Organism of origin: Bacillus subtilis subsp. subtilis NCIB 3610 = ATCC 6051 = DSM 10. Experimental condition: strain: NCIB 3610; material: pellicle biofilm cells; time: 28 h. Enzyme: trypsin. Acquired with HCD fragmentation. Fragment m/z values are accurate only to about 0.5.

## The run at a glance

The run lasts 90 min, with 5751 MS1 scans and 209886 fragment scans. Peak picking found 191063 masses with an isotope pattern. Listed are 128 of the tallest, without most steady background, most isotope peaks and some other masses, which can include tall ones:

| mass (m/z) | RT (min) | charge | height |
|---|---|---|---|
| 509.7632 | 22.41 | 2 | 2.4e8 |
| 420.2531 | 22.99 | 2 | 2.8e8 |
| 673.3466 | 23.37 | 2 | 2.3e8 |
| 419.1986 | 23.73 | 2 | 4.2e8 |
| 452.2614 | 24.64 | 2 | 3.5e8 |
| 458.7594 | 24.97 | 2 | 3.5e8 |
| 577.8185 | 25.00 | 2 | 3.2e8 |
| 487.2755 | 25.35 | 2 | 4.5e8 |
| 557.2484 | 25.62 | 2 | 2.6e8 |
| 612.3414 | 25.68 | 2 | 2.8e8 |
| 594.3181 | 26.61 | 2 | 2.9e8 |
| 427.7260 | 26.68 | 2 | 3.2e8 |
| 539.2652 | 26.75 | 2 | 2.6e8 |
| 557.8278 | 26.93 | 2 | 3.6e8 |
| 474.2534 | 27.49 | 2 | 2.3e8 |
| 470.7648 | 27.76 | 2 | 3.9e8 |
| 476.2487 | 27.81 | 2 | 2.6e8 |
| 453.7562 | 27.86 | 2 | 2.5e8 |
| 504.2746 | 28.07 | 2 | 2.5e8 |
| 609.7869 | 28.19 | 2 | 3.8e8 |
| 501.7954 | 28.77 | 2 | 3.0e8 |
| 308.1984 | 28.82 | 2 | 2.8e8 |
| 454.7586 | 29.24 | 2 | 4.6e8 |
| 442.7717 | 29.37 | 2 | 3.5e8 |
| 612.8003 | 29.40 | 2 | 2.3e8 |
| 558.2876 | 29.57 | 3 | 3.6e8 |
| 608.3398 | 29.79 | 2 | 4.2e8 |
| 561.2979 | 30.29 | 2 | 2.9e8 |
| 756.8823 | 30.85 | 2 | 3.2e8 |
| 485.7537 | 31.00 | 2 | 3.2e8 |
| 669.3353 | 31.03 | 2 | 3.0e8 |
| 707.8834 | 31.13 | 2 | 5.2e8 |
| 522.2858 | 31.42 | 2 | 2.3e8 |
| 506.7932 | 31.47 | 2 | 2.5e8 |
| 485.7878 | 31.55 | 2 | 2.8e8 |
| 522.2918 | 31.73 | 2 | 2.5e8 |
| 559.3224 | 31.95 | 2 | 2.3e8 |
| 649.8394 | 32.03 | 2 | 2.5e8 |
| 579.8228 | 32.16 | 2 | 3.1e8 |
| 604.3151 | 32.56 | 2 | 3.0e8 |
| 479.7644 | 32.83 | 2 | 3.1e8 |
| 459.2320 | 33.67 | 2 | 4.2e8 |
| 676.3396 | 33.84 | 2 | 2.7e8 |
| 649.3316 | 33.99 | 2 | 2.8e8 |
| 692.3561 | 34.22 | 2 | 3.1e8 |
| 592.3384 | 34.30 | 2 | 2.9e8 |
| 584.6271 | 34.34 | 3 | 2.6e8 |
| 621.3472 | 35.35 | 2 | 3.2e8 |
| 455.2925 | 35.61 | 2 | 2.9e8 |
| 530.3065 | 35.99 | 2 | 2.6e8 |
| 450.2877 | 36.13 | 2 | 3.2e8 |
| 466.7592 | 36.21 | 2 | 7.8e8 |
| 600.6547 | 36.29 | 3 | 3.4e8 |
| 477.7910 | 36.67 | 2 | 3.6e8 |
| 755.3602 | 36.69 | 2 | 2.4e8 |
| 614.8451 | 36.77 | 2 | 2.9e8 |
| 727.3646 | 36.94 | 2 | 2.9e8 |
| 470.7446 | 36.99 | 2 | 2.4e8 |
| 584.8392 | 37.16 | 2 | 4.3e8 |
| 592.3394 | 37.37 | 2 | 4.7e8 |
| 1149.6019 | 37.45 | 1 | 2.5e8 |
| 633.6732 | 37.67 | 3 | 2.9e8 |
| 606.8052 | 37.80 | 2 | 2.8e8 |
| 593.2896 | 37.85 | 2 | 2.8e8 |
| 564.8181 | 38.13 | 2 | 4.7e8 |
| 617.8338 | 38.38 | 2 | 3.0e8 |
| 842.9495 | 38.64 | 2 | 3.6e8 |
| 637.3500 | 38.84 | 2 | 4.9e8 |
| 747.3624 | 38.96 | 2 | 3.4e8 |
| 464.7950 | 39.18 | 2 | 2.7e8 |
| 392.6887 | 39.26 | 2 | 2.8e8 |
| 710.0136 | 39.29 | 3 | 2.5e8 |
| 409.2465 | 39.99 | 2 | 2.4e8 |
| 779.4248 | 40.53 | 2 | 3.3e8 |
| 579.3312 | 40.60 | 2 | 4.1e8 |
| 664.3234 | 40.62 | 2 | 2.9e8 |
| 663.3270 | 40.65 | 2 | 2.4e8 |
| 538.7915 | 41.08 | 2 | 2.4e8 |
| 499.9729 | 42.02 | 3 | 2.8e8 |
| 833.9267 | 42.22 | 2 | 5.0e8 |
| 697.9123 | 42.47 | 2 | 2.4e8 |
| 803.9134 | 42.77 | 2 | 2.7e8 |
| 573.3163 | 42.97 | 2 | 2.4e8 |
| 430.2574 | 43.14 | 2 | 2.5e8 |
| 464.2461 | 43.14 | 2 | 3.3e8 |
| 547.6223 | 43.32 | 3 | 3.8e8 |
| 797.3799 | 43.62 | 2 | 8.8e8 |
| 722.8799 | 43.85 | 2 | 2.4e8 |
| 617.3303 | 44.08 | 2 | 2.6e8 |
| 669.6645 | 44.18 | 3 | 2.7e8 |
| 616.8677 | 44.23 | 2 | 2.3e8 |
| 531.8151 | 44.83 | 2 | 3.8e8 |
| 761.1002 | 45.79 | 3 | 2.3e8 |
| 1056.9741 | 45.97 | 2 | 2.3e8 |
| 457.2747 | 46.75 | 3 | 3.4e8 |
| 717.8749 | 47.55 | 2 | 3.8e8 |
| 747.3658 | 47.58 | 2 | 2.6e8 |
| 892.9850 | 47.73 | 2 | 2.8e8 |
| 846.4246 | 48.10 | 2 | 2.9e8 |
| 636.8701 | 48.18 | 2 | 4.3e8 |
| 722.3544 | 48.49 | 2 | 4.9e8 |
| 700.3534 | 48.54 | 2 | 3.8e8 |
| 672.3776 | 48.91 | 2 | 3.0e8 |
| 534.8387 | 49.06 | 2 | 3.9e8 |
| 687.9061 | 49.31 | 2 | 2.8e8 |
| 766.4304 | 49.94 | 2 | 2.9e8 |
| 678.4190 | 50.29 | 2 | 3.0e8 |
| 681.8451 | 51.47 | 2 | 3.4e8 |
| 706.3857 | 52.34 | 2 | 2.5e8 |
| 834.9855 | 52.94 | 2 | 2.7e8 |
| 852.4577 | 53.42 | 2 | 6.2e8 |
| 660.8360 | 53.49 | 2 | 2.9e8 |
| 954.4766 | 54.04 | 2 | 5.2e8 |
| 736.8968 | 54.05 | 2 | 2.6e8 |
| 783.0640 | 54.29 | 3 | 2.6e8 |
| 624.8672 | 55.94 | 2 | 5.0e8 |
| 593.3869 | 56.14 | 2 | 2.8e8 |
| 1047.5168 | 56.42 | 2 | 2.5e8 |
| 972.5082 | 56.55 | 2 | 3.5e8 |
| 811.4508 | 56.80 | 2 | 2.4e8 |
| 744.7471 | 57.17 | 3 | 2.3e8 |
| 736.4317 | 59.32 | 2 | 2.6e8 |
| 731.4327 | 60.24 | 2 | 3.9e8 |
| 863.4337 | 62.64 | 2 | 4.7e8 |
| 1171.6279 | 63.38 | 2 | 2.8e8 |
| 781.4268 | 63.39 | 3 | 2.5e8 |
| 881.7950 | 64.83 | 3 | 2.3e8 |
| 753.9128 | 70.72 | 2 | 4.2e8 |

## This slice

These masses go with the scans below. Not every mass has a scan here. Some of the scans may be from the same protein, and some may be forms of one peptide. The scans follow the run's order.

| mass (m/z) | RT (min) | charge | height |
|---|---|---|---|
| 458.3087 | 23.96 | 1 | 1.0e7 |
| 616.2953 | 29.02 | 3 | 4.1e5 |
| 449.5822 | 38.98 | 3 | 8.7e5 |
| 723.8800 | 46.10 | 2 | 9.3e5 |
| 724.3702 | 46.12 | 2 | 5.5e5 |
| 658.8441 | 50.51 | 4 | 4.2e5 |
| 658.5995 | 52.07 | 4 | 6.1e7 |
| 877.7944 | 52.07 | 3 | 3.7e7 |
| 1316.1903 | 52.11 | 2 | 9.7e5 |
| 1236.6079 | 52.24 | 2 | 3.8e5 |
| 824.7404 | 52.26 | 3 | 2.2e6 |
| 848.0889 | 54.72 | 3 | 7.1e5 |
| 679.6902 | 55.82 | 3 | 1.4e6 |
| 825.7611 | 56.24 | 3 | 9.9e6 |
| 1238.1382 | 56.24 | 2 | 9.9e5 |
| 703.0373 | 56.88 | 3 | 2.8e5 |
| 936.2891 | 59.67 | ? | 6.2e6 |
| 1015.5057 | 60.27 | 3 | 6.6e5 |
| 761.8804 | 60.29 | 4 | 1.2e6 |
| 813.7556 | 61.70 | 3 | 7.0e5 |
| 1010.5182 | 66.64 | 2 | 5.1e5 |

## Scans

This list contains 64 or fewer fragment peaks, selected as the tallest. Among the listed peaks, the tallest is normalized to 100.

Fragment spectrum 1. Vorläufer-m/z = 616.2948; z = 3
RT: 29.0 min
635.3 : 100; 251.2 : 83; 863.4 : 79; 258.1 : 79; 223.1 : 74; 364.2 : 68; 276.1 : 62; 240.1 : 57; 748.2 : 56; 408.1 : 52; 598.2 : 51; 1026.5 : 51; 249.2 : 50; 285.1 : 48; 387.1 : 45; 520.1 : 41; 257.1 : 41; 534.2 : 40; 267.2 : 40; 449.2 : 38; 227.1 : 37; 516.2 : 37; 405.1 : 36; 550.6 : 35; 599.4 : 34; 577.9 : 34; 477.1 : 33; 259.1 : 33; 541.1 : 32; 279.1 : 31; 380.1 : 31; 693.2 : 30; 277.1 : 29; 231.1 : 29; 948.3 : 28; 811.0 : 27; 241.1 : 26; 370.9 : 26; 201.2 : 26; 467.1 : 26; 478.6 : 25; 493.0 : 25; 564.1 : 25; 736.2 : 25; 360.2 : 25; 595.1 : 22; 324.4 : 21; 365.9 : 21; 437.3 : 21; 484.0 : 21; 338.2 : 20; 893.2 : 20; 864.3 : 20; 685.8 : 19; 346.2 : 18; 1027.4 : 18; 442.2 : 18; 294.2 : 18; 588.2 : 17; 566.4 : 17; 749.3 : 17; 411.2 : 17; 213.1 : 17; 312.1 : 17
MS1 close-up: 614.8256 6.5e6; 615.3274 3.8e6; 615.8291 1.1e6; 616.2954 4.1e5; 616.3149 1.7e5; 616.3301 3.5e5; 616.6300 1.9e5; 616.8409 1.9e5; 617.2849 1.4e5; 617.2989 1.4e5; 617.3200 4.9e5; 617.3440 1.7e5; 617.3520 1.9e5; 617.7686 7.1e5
Assigned peaks: 227.1: b2, 276.1: y2, 346.2: b3-H2O, 364.2: b3, 405.1: y3, 411.2: b7²⁺, 477.1: b4, 493.0: b8²⁺, 534.2: y4, 550.6: b9²⁺, 577.9: y9²⁺, 635.3: y5, 685.8: y11²⁺, 811.0: y13²⁺, 863.4: y7, 864.3: y7 isotope, 1026.5: y8, 1027.4: y8 isotope
Proposed peptide: PEHLSEKYDLTEEEK (confidence 99%)

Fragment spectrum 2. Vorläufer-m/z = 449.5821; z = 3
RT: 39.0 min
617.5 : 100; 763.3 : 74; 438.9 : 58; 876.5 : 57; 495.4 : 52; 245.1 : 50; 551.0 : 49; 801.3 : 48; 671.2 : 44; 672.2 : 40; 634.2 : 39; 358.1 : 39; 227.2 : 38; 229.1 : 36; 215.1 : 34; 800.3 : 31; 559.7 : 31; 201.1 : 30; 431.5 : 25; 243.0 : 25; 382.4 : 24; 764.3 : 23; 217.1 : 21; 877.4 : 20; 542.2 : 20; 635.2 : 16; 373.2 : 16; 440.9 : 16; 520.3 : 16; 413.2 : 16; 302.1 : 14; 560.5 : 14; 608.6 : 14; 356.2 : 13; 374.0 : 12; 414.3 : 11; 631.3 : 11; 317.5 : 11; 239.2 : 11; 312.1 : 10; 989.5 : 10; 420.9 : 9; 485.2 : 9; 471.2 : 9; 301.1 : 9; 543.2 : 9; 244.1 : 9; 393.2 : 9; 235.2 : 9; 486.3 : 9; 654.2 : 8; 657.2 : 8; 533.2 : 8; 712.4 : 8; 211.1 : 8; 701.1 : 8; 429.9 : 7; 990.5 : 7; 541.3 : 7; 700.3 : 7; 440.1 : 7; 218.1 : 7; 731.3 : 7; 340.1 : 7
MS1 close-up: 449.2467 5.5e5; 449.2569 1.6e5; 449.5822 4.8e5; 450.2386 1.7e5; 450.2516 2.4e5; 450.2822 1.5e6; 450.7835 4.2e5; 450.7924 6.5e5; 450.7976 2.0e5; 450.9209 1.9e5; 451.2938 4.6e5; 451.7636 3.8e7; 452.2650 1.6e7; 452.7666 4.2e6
Assigned peaks: none made
Proposed peptide: none found

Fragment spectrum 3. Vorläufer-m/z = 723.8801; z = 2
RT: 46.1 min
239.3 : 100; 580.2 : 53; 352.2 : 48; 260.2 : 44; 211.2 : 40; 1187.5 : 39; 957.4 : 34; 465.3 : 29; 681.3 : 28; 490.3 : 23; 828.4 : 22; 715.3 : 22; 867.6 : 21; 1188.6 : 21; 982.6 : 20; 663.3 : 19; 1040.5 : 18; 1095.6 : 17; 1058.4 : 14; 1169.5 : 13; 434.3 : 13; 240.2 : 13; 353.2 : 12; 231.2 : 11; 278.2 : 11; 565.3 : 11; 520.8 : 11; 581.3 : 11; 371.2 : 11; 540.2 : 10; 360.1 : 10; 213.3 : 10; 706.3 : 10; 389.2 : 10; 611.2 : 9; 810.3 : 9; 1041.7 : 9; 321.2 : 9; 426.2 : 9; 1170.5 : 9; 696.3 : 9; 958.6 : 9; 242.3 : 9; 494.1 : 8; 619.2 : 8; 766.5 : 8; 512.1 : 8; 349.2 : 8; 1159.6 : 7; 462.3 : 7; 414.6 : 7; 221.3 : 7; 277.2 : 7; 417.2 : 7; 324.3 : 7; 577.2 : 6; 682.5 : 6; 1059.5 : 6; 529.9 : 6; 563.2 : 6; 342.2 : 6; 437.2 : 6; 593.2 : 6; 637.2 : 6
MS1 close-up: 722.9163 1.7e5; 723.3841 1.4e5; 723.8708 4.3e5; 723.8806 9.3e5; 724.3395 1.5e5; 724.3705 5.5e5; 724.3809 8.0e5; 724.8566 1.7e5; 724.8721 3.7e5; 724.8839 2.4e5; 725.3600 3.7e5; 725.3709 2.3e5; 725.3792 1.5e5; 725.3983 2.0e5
Assigned peaks: none made
Proposed peptide: no peptide assigned

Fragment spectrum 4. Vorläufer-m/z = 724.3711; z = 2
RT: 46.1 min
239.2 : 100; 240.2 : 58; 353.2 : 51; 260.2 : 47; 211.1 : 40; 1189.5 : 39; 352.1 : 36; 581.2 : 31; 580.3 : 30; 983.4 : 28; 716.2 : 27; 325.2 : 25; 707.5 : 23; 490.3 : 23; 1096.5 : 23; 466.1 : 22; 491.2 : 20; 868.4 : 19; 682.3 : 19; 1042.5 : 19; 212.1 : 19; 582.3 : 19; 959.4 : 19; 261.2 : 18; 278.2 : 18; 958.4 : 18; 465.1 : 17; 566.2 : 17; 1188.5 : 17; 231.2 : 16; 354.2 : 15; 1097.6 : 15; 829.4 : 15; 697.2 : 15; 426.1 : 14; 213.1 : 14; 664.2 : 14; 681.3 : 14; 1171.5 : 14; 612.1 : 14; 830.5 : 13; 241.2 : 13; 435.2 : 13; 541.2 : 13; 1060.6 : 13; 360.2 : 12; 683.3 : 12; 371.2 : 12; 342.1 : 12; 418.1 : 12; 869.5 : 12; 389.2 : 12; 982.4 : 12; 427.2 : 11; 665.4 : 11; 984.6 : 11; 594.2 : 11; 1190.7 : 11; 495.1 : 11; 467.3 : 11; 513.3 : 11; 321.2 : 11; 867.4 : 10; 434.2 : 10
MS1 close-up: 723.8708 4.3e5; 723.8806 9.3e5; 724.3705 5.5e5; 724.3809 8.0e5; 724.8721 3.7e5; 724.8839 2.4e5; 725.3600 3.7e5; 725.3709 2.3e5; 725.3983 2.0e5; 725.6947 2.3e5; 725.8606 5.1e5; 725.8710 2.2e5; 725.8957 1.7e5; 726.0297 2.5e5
Assigned peaks: 260.2: y2, 325.2: a3, 353.2: b3, 354.2: b3 isotope, 371.2: y3-H2O, 389.2: y3, 434.2: y7²⁺, 466.1: b4, 490.3: y4, 581.2: b5, 664.2: b6-H2O, 682.3: b6, 829.4: b7, 867.4: y7, 958.4: b8, 982.4: y8, 1171.5: b10-NH3, 1188.5: b10
Proposed peptide: [-17.0265]-QQILDTFETEIK (confidence 99%)

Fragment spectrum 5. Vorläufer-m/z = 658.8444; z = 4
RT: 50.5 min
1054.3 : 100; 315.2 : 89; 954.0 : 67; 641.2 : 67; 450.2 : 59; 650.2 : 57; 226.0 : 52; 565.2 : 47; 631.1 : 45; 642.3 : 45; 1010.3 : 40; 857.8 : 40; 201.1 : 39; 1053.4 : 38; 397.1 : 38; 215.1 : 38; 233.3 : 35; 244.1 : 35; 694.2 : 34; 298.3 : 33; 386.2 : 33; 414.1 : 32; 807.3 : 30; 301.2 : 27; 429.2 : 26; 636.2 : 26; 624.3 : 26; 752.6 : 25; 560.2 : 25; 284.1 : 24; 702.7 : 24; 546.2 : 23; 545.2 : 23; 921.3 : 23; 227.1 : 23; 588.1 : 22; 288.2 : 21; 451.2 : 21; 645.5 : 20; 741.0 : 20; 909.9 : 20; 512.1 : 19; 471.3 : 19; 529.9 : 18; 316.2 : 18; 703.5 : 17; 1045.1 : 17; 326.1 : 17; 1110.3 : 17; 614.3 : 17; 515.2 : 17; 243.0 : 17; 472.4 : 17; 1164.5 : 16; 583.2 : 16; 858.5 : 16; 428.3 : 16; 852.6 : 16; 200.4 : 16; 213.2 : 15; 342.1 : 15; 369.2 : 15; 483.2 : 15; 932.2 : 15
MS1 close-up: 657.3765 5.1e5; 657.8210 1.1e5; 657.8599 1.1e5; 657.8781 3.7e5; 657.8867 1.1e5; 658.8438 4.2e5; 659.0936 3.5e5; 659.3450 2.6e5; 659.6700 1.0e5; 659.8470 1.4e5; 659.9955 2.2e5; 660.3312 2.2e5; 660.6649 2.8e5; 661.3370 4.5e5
Assigned peaks: 315.2: b3, 397.1: b4-NH3, 414.1: b4, 450.2: y3, 451.2: y3 isotope, 565.2: y4, 614.3: b6 or b12²⁺, 636.2: y16³⁺, 694.2: y5, 807.3: y6, 852.6: y14²⁺, 909.9: y15²⁺, 1010.3: y17²⁺, 1053.4: y18²⁺, 1110.3: y19²⁺, 1164.5: y9
Proposed peptide: AQDVISLSDSNPKLDELLEN[+0.9840]FKR (confidence 95%)

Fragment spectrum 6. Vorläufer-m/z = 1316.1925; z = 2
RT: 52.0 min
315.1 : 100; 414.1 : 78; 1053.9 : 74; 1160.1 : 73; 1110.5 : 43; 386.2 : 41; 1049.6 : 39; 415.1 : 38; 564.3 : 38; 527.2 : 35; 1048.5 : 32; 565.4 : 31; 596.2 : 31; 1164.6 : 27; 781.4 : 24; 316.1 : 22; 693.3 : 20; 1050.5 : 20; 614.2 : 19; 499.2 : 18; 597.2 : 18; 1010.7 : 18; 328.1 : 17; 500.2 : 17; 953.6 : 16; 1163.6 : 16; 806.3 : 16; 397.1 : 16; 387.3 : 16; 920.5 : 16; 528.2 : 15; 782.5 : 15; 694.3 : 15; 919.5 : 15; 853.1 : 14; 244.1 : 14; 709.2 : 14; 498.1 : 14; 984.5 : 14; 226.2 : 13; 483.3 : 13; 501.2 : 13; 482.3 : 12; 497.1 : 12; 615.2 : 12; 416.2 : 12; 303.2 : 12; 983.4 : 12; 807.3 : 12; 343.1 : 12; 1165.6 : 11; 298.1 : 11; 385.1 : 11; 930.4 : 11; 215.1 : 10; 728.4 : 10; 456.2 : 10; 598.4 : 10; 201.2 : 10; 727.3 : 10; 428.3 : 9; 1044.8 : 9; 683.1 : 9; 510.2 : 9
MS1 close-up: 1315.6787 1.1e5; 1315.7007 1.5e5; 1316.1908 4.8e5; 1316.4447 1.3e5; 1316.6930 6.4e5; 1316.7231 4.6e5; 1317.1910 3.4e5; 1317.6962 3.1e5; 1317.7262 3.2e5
Assigned peaks: 298.1: b3-NH3, 303.2: y2, 315.1: b3, 397.1: b4-NH3, 414.1: b4, 499.2: a5, 510.2: b5-NH3, 527.2: b5, 528.2: b5 isotope, 564.3: y4, 596.2: b6-H2O, 614.2: b6, 693.3: y5, 727.3: b7, 806.3: y6, 919.5: y7, 1048.5: y8, 1163.6: y9
Proposed peptide: AQDVISLSDSNPKLDELLENFKR (confidence 99%)

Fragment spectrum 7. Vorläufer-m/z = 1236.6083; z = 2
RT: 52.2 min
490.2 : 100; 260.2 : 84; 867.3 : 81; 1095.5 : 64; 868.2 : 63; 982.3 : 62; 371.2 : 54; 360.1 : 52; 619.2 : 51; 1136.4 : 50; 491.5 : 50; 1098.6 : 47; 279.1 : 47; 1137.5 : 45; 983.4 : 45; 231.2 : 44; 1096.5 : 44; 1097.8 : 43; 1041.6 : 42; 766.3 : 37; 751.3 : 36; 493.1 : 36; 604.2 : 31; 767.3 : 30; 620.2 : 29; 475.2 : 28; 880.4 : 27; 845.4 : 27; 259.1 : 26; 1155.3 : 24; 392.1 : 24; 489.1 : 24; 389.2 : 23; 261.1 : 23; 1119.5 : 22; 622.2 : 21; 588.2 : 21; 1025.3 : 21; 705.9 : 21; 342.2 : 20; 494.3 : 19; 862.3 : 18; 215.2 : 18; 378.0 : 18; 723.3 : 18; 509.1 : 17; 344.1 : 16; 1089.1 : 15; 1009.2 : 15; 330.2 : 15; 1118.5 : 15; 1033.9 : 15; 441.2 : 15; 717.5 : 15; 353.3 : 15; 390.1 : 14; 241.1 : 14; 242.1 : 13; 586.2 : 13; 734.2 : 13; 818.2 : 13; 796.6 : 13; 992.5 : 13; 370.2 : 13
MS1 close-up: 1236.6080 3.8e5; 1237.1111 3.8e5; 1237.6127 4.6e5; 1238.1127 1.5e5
Relative to scan 4, the neutral mass is about 1024.47 Da heavier. Recurring here: that scan's y2, y3, y4, y7 and y8.
Assigned peaks: 260.2: y2, 279.1: b2, 389.2: y3, 392.1: b3, 475.2: b4-H2O, 490.2: y4, 493.1: b4, 604.2: b5-H2O, 619.2: y5, 622.2: b5, 723.3: a6, 751.3: b6, 766.3: y6, 862.3: b7-H2O, 867.3: y7, 982.3: y8, 983.4: y8 isotope, 1095.5: y9, 1096.5: y9 isotope, 1118.5: b9-H2O, 1119.5: b9-NH3, 1136.4: b9, 1137.5: b9 isotope
Proposed peptide: YDLTEEEKQQILDTFETEIK (confidence 99%)

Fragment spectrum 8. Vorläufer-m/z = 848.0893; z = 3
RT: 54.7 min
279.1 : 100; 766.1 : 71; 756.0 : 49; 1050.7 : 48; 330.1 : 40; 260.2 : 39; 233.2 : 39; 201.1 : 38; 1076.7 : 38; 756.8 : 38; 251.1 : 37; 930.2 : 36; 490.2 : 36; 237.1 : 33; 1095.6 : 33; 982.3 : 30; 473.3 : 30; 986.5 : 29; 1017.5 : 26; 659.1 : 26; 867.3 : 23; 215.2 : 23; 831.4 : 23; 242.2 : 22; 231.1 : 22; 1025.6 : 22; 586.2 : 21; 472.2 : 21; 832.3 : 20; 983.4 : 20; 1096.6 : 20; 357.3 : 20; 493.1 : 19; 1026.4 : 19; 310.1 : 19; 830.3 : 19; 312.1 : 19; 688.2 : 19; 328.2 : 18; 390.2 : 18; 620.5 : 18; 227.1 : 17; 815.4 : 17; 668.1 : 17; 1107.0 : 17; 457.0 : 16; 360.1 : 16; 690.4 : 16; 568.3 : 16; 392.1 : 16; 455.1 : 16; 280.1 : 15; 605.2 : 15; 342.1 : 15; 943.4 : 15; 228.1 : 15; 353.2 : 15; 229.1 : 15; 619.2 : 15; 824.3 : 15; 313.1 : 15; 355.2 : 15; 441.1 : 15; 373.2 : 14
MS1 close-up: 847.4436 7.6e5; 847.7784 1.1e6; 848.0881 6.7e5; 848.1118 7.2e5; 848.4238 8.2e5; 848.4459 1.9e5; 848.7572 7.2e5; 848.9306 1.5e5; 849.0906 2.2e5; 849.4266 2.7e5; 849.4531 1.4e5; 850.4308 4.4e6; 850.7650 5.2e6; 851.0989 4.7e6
Against scan 7, the neutral mass is about 70.04 Da heavier. Shared peaks include that scan's b4, y2, y4, y5, y6, y7, y8 and y9.
Assigned peaks: 242.2: y2-H2O, 251.1: a2, 260.2: y2, 279.1: b2, 310.1: y5²⁺, 392.1: b3, 472.2: y4-H2O, 473.3: y4-NH3, 490.2: y4, 493.1: b4, 619.2: y5, 766.1: y6, 867.3: y7, 982.3: y8, 983.4: y8 isotope, 1025.6: y16²⁺, 1095.6: y9, 1096.6: y9 isotope
Proposed peptide: YDLTEEEK[+70.0419]QQILDTFETEIK (confidence 75%)

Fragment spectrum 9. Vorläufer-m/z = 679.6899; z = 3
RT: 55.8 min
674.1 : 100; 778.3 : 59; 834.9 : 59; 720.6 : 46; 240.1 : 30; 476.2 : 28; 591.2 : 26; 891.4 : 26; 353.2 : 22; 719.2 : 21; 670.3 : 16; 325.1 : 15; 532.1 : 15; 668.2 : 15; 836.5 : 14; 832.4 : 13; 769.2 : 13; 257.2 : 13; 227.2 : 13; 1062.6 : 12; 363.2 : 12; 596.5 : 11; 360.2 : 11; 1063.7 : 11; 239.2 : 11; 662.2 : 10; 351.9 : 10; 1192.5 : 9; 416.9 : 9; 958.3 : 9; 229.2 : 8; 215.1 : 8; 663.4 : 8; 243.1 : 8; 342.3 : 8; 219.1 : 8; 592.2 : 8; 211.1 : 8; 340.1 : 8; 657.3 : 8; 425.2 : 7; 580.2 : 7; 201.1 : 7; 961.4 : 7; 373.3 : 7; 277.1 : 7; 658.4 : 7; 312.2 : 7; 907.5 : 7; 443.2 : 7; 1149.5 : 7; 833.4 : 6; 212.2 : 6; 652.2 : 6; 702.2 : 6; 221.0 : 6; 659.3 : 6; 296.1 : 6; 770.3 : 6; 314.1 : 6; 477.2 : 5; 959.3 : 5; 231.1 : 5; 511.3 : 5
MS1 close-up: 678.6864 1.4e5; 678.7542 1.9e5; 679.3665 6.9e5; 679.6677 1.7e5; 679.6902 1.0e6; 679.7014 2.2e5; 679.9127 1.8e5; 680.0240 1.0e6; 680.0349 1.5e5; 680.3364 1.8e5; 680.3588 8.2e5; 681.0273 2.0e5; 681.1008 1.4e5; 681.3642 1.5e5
Assigned peaks: 229.2: a2, 240.1: b2-NH3, 257.2: b2, 296.1: y5²⁺, 342.3: a3, 353.2: b3-NH3, 360.2: y6²⁺, 363.2: y3, 416.9: y7²⁺, 476.2: y4, 477.2: y4 isotope, 532.1: y9²⁺, 580.2: b5-H2O, 591.2: y5, 592.2: y5 isotope, 596.5: y10²⁺, 670.3: y11²⁺, 674.1: precursor-H2O³⁺, 719.2: y6, 720.6: y12²⁺, 778.3: y13²⁺, 832.4: y7, 833.4: y7 isotope, 834.9: y14²⁺, 891.4: y15²⁺, 961.4: y8, 1062.6: y9
Proposed peptide: QQILDTFETEIKDISTR (confidence 99%)

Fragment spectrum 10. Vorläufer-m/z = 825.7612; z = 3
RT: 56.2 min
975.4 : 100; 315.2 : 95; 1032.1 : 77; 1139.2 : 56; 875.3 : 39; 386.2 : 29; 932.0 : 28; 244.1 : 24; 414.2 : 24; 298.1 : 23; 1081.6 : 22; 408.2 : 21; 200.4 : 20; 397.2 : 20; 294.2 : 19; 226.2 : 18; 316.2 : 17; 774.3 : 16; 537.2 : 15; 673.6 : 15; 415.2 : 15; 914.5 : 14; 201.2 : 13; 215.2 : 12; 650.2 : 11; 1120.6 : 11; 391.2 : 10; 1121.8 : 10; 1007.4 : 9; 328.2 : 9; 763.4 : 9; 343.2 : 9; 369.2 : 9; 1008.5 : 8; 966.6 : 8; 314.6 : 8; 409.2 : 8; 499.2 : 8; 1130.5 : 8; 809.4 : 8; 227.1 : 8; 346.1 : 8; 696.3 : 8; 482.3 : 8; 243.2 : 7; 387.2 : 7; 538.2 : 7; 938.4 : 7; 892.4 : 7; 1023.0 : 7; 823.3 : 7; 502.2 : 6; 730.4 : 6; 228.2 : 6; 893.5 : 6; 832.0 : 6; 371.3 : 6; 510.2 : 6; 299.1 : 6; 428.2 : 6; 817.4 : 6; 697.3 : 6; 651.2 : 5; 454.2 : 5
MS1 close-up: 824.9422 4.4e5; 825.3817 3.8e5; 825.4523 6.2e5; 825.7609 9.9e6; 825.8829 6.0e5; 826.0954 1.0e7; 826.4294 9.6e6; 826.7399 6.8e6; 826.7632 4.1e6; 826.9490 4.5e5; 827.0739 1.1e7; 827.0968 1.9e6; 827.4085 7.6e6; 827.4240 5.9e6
Compared with scan 6, the neutral mass is about 156.11 Da lighter. The peaks in common include that scan's b3 and b4. Shifted by that mass: scan 6's y4 to 408.2 (y3 here), y5 to 537.2 (y4 here), y6 to 650.2 (y5 here), y7 to 763.4 (y6 here), y8 to 892.4 (y7 here).
Assigned peaks: 294.2: y2, 298.1: b3-NH3, 315.2: b3, 386.2: a4, 391.2: y3-NH3, 397.2: b4-NH3, 408.2: y3, 409.2: y3 isotope, 414.2: b4, 537.2: y4, 538.2: y4 isotope, 650.2: y5, 651.2: y5 isotope, 673.6: y11²⁺, 730.4: y12²⁺, 763.4: y6, 774.3: y13²⁺, 875.3: y15²⁺, 892.4: y7, 932.0: y16²⁺, 975.4: y17²⁺, 1007.4: y8, 1120.6: y9, 1130.5: b11
Proposed peptide: AQDVISLSDSNPKLDELLENFK (confidence 99%)

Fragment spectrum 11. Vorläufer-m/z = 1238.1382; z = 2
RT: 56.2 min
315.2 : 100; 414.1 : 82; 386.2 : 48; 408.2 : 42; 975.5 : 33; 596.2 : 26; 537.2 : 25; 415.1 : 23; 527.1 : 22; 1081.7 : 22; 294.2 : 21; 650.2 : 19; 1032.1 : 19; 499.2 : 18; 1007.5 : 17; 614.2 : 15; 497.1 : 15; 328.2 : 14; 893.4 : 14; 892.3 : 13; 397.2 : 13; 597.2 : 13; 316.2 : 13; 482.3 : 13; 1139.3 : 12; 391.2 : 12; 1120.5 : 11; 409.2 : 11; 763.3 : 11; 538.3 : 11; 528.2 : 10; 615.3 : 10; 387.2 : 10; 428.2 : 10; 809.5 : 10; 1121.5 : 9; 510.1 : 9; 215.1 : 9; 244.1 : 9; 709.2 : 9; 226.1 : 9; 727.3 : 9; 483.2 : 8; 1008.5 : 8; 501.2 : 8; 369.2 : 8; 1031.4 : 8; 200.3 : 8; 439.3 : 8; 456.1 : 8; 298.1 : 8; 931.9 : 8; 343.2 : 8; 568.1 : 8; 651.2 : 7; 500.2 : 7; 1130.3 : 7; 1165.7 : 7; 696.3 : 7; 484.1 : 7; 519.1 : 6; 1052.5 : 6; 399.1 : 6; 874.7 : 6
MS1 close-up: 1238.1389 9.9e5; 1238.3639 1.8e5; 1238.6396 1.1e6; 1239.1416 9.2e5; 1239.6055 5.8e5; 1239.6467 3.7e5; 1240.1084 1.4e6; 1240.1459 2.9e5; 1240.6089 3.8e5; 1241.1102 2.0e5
Same neutral mass as scan 10, at another charge and at about the same time. Recurring here: that scan's y2, y3, y4, y5, y6, y7, y8 and y9.
Assigned peaks: 294.2: y2, 298.1: b3-NH3, 315.2: b3, 386.2: a4, 391.2: y3-NH3, 397.2: b4-NH3, 408.2: y3, 409.2: y3 isotope, 414.1: b4, 415.1: b4 isotope, 499.2: a5, 510.1: b5-NH3, 519.1: y4-H2O, 527.1: b5, 528.2: b5 isotope, 537.2: y4, 538.3: y4 isotope, 596.2: b6-H2O, 614.2: b6, 650.2: y5, 651.2: y5 isotope, 709.2: b7-H2O, 727.3: b7, 763.3: y6, 892.3: y7, 1007.5: y8, 1008.5: y8 isotope, 1031.4: y18²⁺, 1120.5: y9, 1121.5: y9 isotope
Proposed peptide: AQDVISLSDSNPKLDELLENFK (confidence 99%)

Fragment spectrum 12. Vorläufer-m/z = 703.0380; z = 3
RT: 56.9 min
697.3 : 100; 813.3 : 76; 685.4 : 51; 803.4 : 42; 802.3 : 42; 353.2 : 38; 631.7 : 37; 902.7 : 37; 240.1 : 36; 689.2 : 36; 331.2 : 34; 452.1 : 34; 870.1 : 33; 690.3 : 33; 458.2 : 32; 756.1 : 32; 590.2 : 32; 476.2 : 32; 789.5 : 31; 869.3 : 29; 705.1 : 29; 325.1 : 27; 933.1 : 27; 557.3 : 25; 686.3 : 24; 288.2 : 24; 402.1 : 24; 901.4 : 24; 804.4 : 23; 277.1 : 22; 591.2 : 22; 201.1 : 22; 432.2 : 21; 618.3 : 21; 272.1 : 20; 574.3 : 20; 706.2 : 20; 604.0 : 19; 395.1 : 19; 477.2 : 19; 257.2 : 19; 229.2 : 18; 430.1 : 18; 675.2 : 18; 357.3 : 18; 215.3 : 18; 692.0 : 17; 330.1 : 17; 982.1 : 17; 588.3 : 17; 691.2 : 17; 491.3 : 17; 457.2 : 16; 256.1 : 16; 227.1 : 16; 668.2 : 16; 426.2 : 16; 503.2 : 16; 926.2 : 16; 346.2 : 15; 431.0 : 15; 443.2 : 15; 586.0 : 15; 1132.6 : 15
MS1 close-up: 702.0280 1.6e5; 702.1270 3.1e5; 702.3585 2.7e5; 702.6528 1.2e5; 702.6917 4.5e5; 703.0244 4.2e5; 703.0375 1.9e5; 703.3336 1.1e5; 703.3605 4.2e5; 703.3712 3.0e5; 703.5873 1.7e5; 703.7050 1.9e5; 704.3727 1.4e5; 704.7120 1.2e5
Compared with scan 9, this peptide measures about 70.04 Da heavier. Recurring here: that scan's b2 and y4. Shifted by that mass, divided by the ion's charge: that scan's y6 to 789.5, y7 to 902.7, y7²⁺ to 452.1, y9 to 1132.6, y10²⁺ to 631.7.
Assigned peaks: 229.2: a2, 240.1: b2-NH3, 257.2: b2, 346.2: y3-NH3, 452.1: y7²⁺, 476.2: y4, 574.3: y5-NH3 or y14-H2O³⁺, 631.7: y10²⁺, 697.3: precursor-H2O³⁺, 705.1: y11²⁺, 789.5: y6, 813.3: y13²⁺, 902.7: y7, 926.2: y15²⁺, 1132.6: y9
Proposed peptide: QQILDTFETEIK[+70.0419]DISTR (confidence 85%)

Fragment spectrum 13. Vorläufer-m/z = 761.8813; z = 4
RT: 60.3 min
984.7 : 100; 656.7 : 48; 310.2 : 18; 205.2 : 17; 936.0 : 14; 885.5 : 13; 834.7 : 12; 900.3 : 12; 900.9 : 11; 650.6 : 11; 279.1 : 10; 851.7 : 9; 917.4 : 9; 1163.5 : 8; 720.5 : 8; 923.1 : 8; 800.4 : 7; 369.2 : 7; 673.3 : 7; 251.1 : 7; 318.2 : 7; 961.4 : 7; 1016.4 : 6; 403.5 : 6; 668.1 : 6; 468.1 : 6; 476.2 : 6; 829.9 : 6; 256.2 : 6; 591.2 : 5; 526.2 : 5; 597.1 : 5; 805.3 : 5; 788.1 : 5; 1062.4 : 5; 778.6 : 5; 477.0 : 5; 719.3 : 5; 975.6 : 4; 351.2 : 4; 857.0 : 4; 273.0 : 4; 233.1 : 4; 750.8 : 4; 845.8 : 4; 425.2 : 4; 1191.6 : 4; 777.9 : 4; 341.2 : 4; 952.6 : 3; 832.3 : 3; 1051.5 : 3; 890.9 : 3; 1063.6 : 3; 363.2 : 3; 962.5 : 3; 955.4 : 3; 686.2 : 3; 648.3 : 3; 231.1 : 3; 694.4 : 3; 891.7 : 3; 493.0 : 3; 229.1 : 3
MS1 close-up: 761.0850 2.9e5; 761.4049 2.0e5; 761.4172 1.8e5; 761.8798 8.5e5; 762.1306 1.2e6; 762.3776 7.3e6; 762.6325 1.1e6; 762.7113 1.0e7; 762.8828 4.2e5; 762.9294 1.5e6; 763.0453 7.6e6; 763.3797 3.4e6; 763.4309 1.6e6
Relative to scan 9, this peptide measures about 1007.45 Da heavier. The peaks in common include scan 9's y3, y6, y12²⁺, y13²⁺ and y14²⁺.
Assigned peaks: 251.1: a2, 279.1: b2, 363.2: y3, 719.3: y6, 720.5: y12²⁺, 777.9: y13²⁺, 834.7: y14²⁺, 851.7: y21³⁺, 885.5: y22³⁺, 1163.5: b19²⁺, 1191.6: y10
Proposed peptide: YDLTEEEKQQILDTFETEIKDISTR (confidence 99%)

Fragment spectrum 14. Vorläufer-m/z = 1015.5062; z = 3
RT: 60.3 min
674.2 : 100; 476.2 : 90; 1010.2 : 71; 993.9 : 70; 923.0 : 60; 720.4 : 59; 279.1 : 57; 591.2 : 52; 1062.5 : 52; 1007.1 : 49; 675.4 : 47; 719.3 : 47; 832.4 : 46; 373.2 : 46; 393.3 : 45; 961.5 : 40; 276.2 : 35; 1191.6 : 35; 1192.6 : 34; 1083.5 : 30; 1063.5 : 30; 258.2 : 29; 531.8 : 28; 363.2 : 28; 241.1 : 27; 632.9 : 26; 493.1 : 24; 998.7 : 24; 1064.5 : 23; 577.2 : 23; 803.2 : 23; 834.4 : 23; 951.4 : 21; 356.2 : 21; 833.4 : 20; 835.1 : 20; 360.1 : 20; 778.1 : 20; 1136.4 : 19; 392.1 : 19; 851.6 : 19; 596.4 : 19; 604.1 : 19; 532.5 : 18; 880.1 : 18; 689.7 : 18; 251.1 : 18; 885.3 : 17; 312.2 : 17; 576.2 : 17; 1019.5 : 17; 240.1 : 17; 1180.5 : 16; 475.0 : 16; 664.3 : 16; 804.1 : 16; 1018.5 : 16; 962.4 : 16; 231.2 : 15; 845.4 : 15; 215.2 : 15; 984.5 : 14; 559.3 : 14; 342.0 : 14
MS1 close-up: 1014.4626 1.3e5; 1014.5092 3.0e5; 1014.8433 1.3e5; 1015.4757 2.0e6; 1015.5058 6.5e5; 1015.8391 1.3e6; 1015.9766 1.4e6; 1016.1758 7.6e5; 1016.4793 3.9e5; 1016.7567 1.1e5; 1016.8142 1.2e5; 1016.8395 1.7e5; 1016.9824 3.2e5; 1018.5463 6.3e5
The same neutral mass as scan 13, at another charge and at about the same time. Shared peaks include that scan's b2, y3, y6, y10, y12²⁺, y13²⁺, y14²⁺ and y22³⁺.
Assigned peaks: 251.1: a2, 276.2: y2, 279.1: b2, 360.1: y6²⁺, 363.2: y3, 392.1: b3, 476.2: y4, 493.1: b4, 531.8: y9²⁺, 591.2: y5, 596.4: y10²⁺, 604.1: b5-H2O, 632.9: b10²⁺, 719.3: y6, 720.4: y12²⁺, 778.1: y13²⁺, 832.4: y7, 833.4: y7 isotope, 834.4: y14²⁺, 885.3: y22³⁺, 923.0: y23³⁺, 961.5: y8, 962.4: y8 isotope, 1019.5: y17²⁺, 1062.5: y9, 1063.5: y9 isotope, 1083.5: y18²⁺, 1136.4: b9, 1191.6: y10
Proposed peptide: YDLTEEEKQQILDTFETEIKDISTR (confidence 99%)

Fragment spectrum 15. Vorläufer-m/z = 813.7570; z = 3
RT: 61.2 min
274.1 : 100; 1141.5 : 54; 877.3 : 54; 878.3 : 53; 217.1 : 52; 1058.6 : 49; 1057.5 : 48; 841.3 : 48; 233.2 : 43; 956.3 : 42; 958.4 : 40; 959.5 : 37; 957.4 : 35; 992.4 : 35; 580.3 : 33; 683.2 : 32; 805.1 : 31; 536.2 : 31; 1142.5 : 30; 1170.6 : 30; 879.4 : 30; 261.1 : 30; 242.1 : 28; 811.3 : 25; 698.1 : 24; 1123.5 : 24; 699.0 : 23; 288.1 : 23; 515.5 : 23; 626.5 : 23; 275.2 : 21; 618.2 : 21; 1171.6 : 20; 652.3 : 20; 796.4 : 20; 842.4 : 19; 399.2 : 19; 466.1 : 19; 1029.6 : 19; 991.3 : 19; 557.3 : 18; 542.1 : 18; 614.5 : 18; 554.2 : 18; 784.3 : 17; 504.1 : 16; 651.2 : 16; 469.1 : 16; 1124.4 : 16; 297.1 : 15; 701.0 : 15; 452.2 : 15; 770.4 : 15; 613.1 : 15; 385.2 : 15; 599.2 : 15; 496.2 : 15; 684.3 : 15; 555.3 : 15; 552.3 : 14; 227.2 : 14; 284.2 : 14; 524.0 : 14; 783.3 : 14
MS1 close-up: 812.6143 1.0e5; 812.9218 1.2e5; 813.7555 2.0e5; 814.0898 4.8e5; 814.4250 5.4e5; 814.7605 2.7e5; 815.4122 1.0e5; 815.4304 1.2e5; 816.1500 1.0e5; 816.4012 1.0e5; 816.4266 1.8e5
Assigned peaks: 233.2: a2, 261.1: b2, 274.1: y2, 504.1: b5, 536.2: y4, 683.2: y5, 684.3: y5 isotope, 698.1: b7, 783.3: a8, 784.3: y6, 811.3: b8, 841.3: y7, 842.4: y7 isotope, 956.3: y8, 958.4: b9, 1057.5: b10, 1141.5: y10, 1142.5: y10 isotope, 1170.6: b11, 1171.6: b11 isotope
Proposed peptide: FIVSGHGIFVIQGQDGTFFDVR (confidence 99%)

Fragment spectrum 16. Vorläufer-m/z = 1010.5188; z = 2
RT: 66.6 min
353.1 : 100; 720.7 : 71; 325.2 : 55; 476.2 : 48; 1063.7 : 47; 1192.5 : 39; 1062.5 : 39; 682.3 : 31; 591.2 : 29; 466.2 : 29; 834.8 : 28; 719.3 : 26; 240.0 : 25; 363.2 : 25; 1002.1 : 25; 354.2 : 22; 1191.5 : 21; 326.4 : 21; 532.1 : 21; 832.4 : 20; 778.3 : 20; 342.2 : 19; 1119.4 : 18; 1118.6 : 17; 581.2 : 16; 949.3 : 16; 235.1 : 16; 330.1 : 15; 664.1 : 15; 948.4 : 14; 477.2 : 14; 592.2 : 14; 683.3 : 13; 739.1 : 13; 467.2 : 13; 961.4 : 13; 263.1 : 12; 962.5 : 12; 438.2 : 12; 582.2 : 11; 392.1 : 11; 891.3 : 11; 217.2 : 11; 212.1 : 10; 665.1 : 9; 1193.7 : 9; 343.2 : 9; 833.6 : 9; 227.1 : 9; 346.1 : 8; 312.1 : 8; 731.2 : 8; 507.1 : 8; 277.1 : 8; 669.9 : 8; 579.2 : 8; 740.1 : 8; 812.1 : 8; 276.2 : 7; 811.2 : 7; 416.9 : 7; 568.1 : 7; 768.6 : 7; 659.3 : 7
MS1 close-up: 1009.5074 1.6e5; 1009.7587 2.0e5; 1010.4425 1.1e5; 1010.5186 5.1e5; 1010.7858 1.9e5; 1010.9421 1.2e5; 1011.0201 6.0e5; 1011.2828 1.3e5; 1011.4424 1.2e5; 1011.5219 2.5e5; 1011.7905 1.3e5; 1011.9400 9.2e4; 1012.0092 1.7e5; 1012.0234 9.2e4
Against scan 9, this peptide measures about 17.02 Da lighter. The peaks in common include that scan's y4, y5, y6, y7, y8, y9, y11²⁺ and y12²⁺. Moved by the same mass: scan 9's b2 to 240.0.
Assigned peaks: 212.1: a2, 240.0: b2, 276.2: y2, 325.2: a3, 346.1: y3-NH3, 353.1: b3, 354.2: b3 isotope, 363.2: y3, 438.2: a4, 466.2: b4, 476.2: y4, 477.2: y4 isotope, 581.2: b5, 591.2: y5, 592.2: y5 isotope, 669.9: y11²⁺, 682.3: b6, 683.3: b6 isotope, 719.3: y6, 720.7: y12²⁺, 811.2: b7-H2O, 832.4: y7, 833.6: y7 isotope, 961.4: y8, 1062.5: y9, 1191.5: y10
Proposed peptide: [-17.0265]-QQILDTFETEIKDISTR (confidence 99%)

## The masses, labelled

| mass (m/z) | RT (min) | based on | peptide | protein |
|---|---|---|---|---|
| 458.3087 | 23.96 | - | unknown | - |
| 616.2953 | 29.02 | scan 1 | PEHLSEKYDLTEEEK | mtnD |
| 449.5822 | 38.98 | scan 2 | unknown | - |
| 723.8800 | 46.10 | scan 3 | unknown | - |
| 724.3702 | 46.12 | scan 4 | [-17.0265]-QQILDTFETEIK | mtnD |
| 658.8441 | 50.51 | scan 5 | AQDVISLSDSNPKLDELLEN[+0.9840]FKR | mtnD |
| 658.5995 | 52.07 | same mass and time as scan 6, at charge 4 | AQDVISLSDSNPKLDELLENFKR | mtnD |
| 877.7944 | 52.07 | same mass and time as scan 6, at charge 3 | AQDVISLSDSNPKLDELLENFKR | mtnD |
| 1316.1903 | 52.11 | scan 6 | AQDVISLSDSNPKLDELLENFKR | mtnD |
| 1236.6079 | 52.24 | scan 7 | YDLTEEEKQQILDTFETEIK | mtnD |
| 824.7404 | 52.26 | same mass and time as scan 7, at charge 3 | YDLTEEEKQQILDTFETEIK | mtnD |
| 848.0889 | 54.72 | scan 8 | YDLTEEEK[+70.0419]QQILDTFETEIK (uncertain) | mtnD, if the peptide is right |
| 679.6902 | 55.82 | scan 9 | QQILDTFETEIKDISTR | mtnD |
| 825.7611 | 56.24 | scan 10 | AQDVISLSDSNPKLDELLENFK | mtnD |
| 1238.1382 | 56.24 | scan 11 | AQDVISLSDSNPKLDELLENFK | mtnD |
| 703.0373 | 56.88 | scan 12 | QQILDTFETEIK[+70.0419]DISTR | mtnD |
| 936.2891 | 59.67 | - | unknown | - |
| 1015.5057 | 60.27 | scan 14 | YDLTEEEKQQILDTFETEIKDISTR | mtnD |
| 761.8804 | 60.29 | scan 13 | YDLTEEEKQQILDTFETEIKDISTR | mtnD |
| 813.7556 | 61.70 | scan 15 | FIVSGHGIFVIQGQDGTFFDVR | mtnD |
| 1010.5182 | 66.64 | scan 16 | [-17.0265]-QQILDTFETEIKDISTR | mtnD |

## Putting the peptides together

- Scans 1, 4, 5, 6, 7, 9, 10, 11, 12, 13, 14, 15 and 16: 8 peptides of Acireductone dioxygenase (mtnD, O31669). These scans cover residues 40-71, 76-98 and 109-130 of its 178 residues. Scan 8 may belong here too.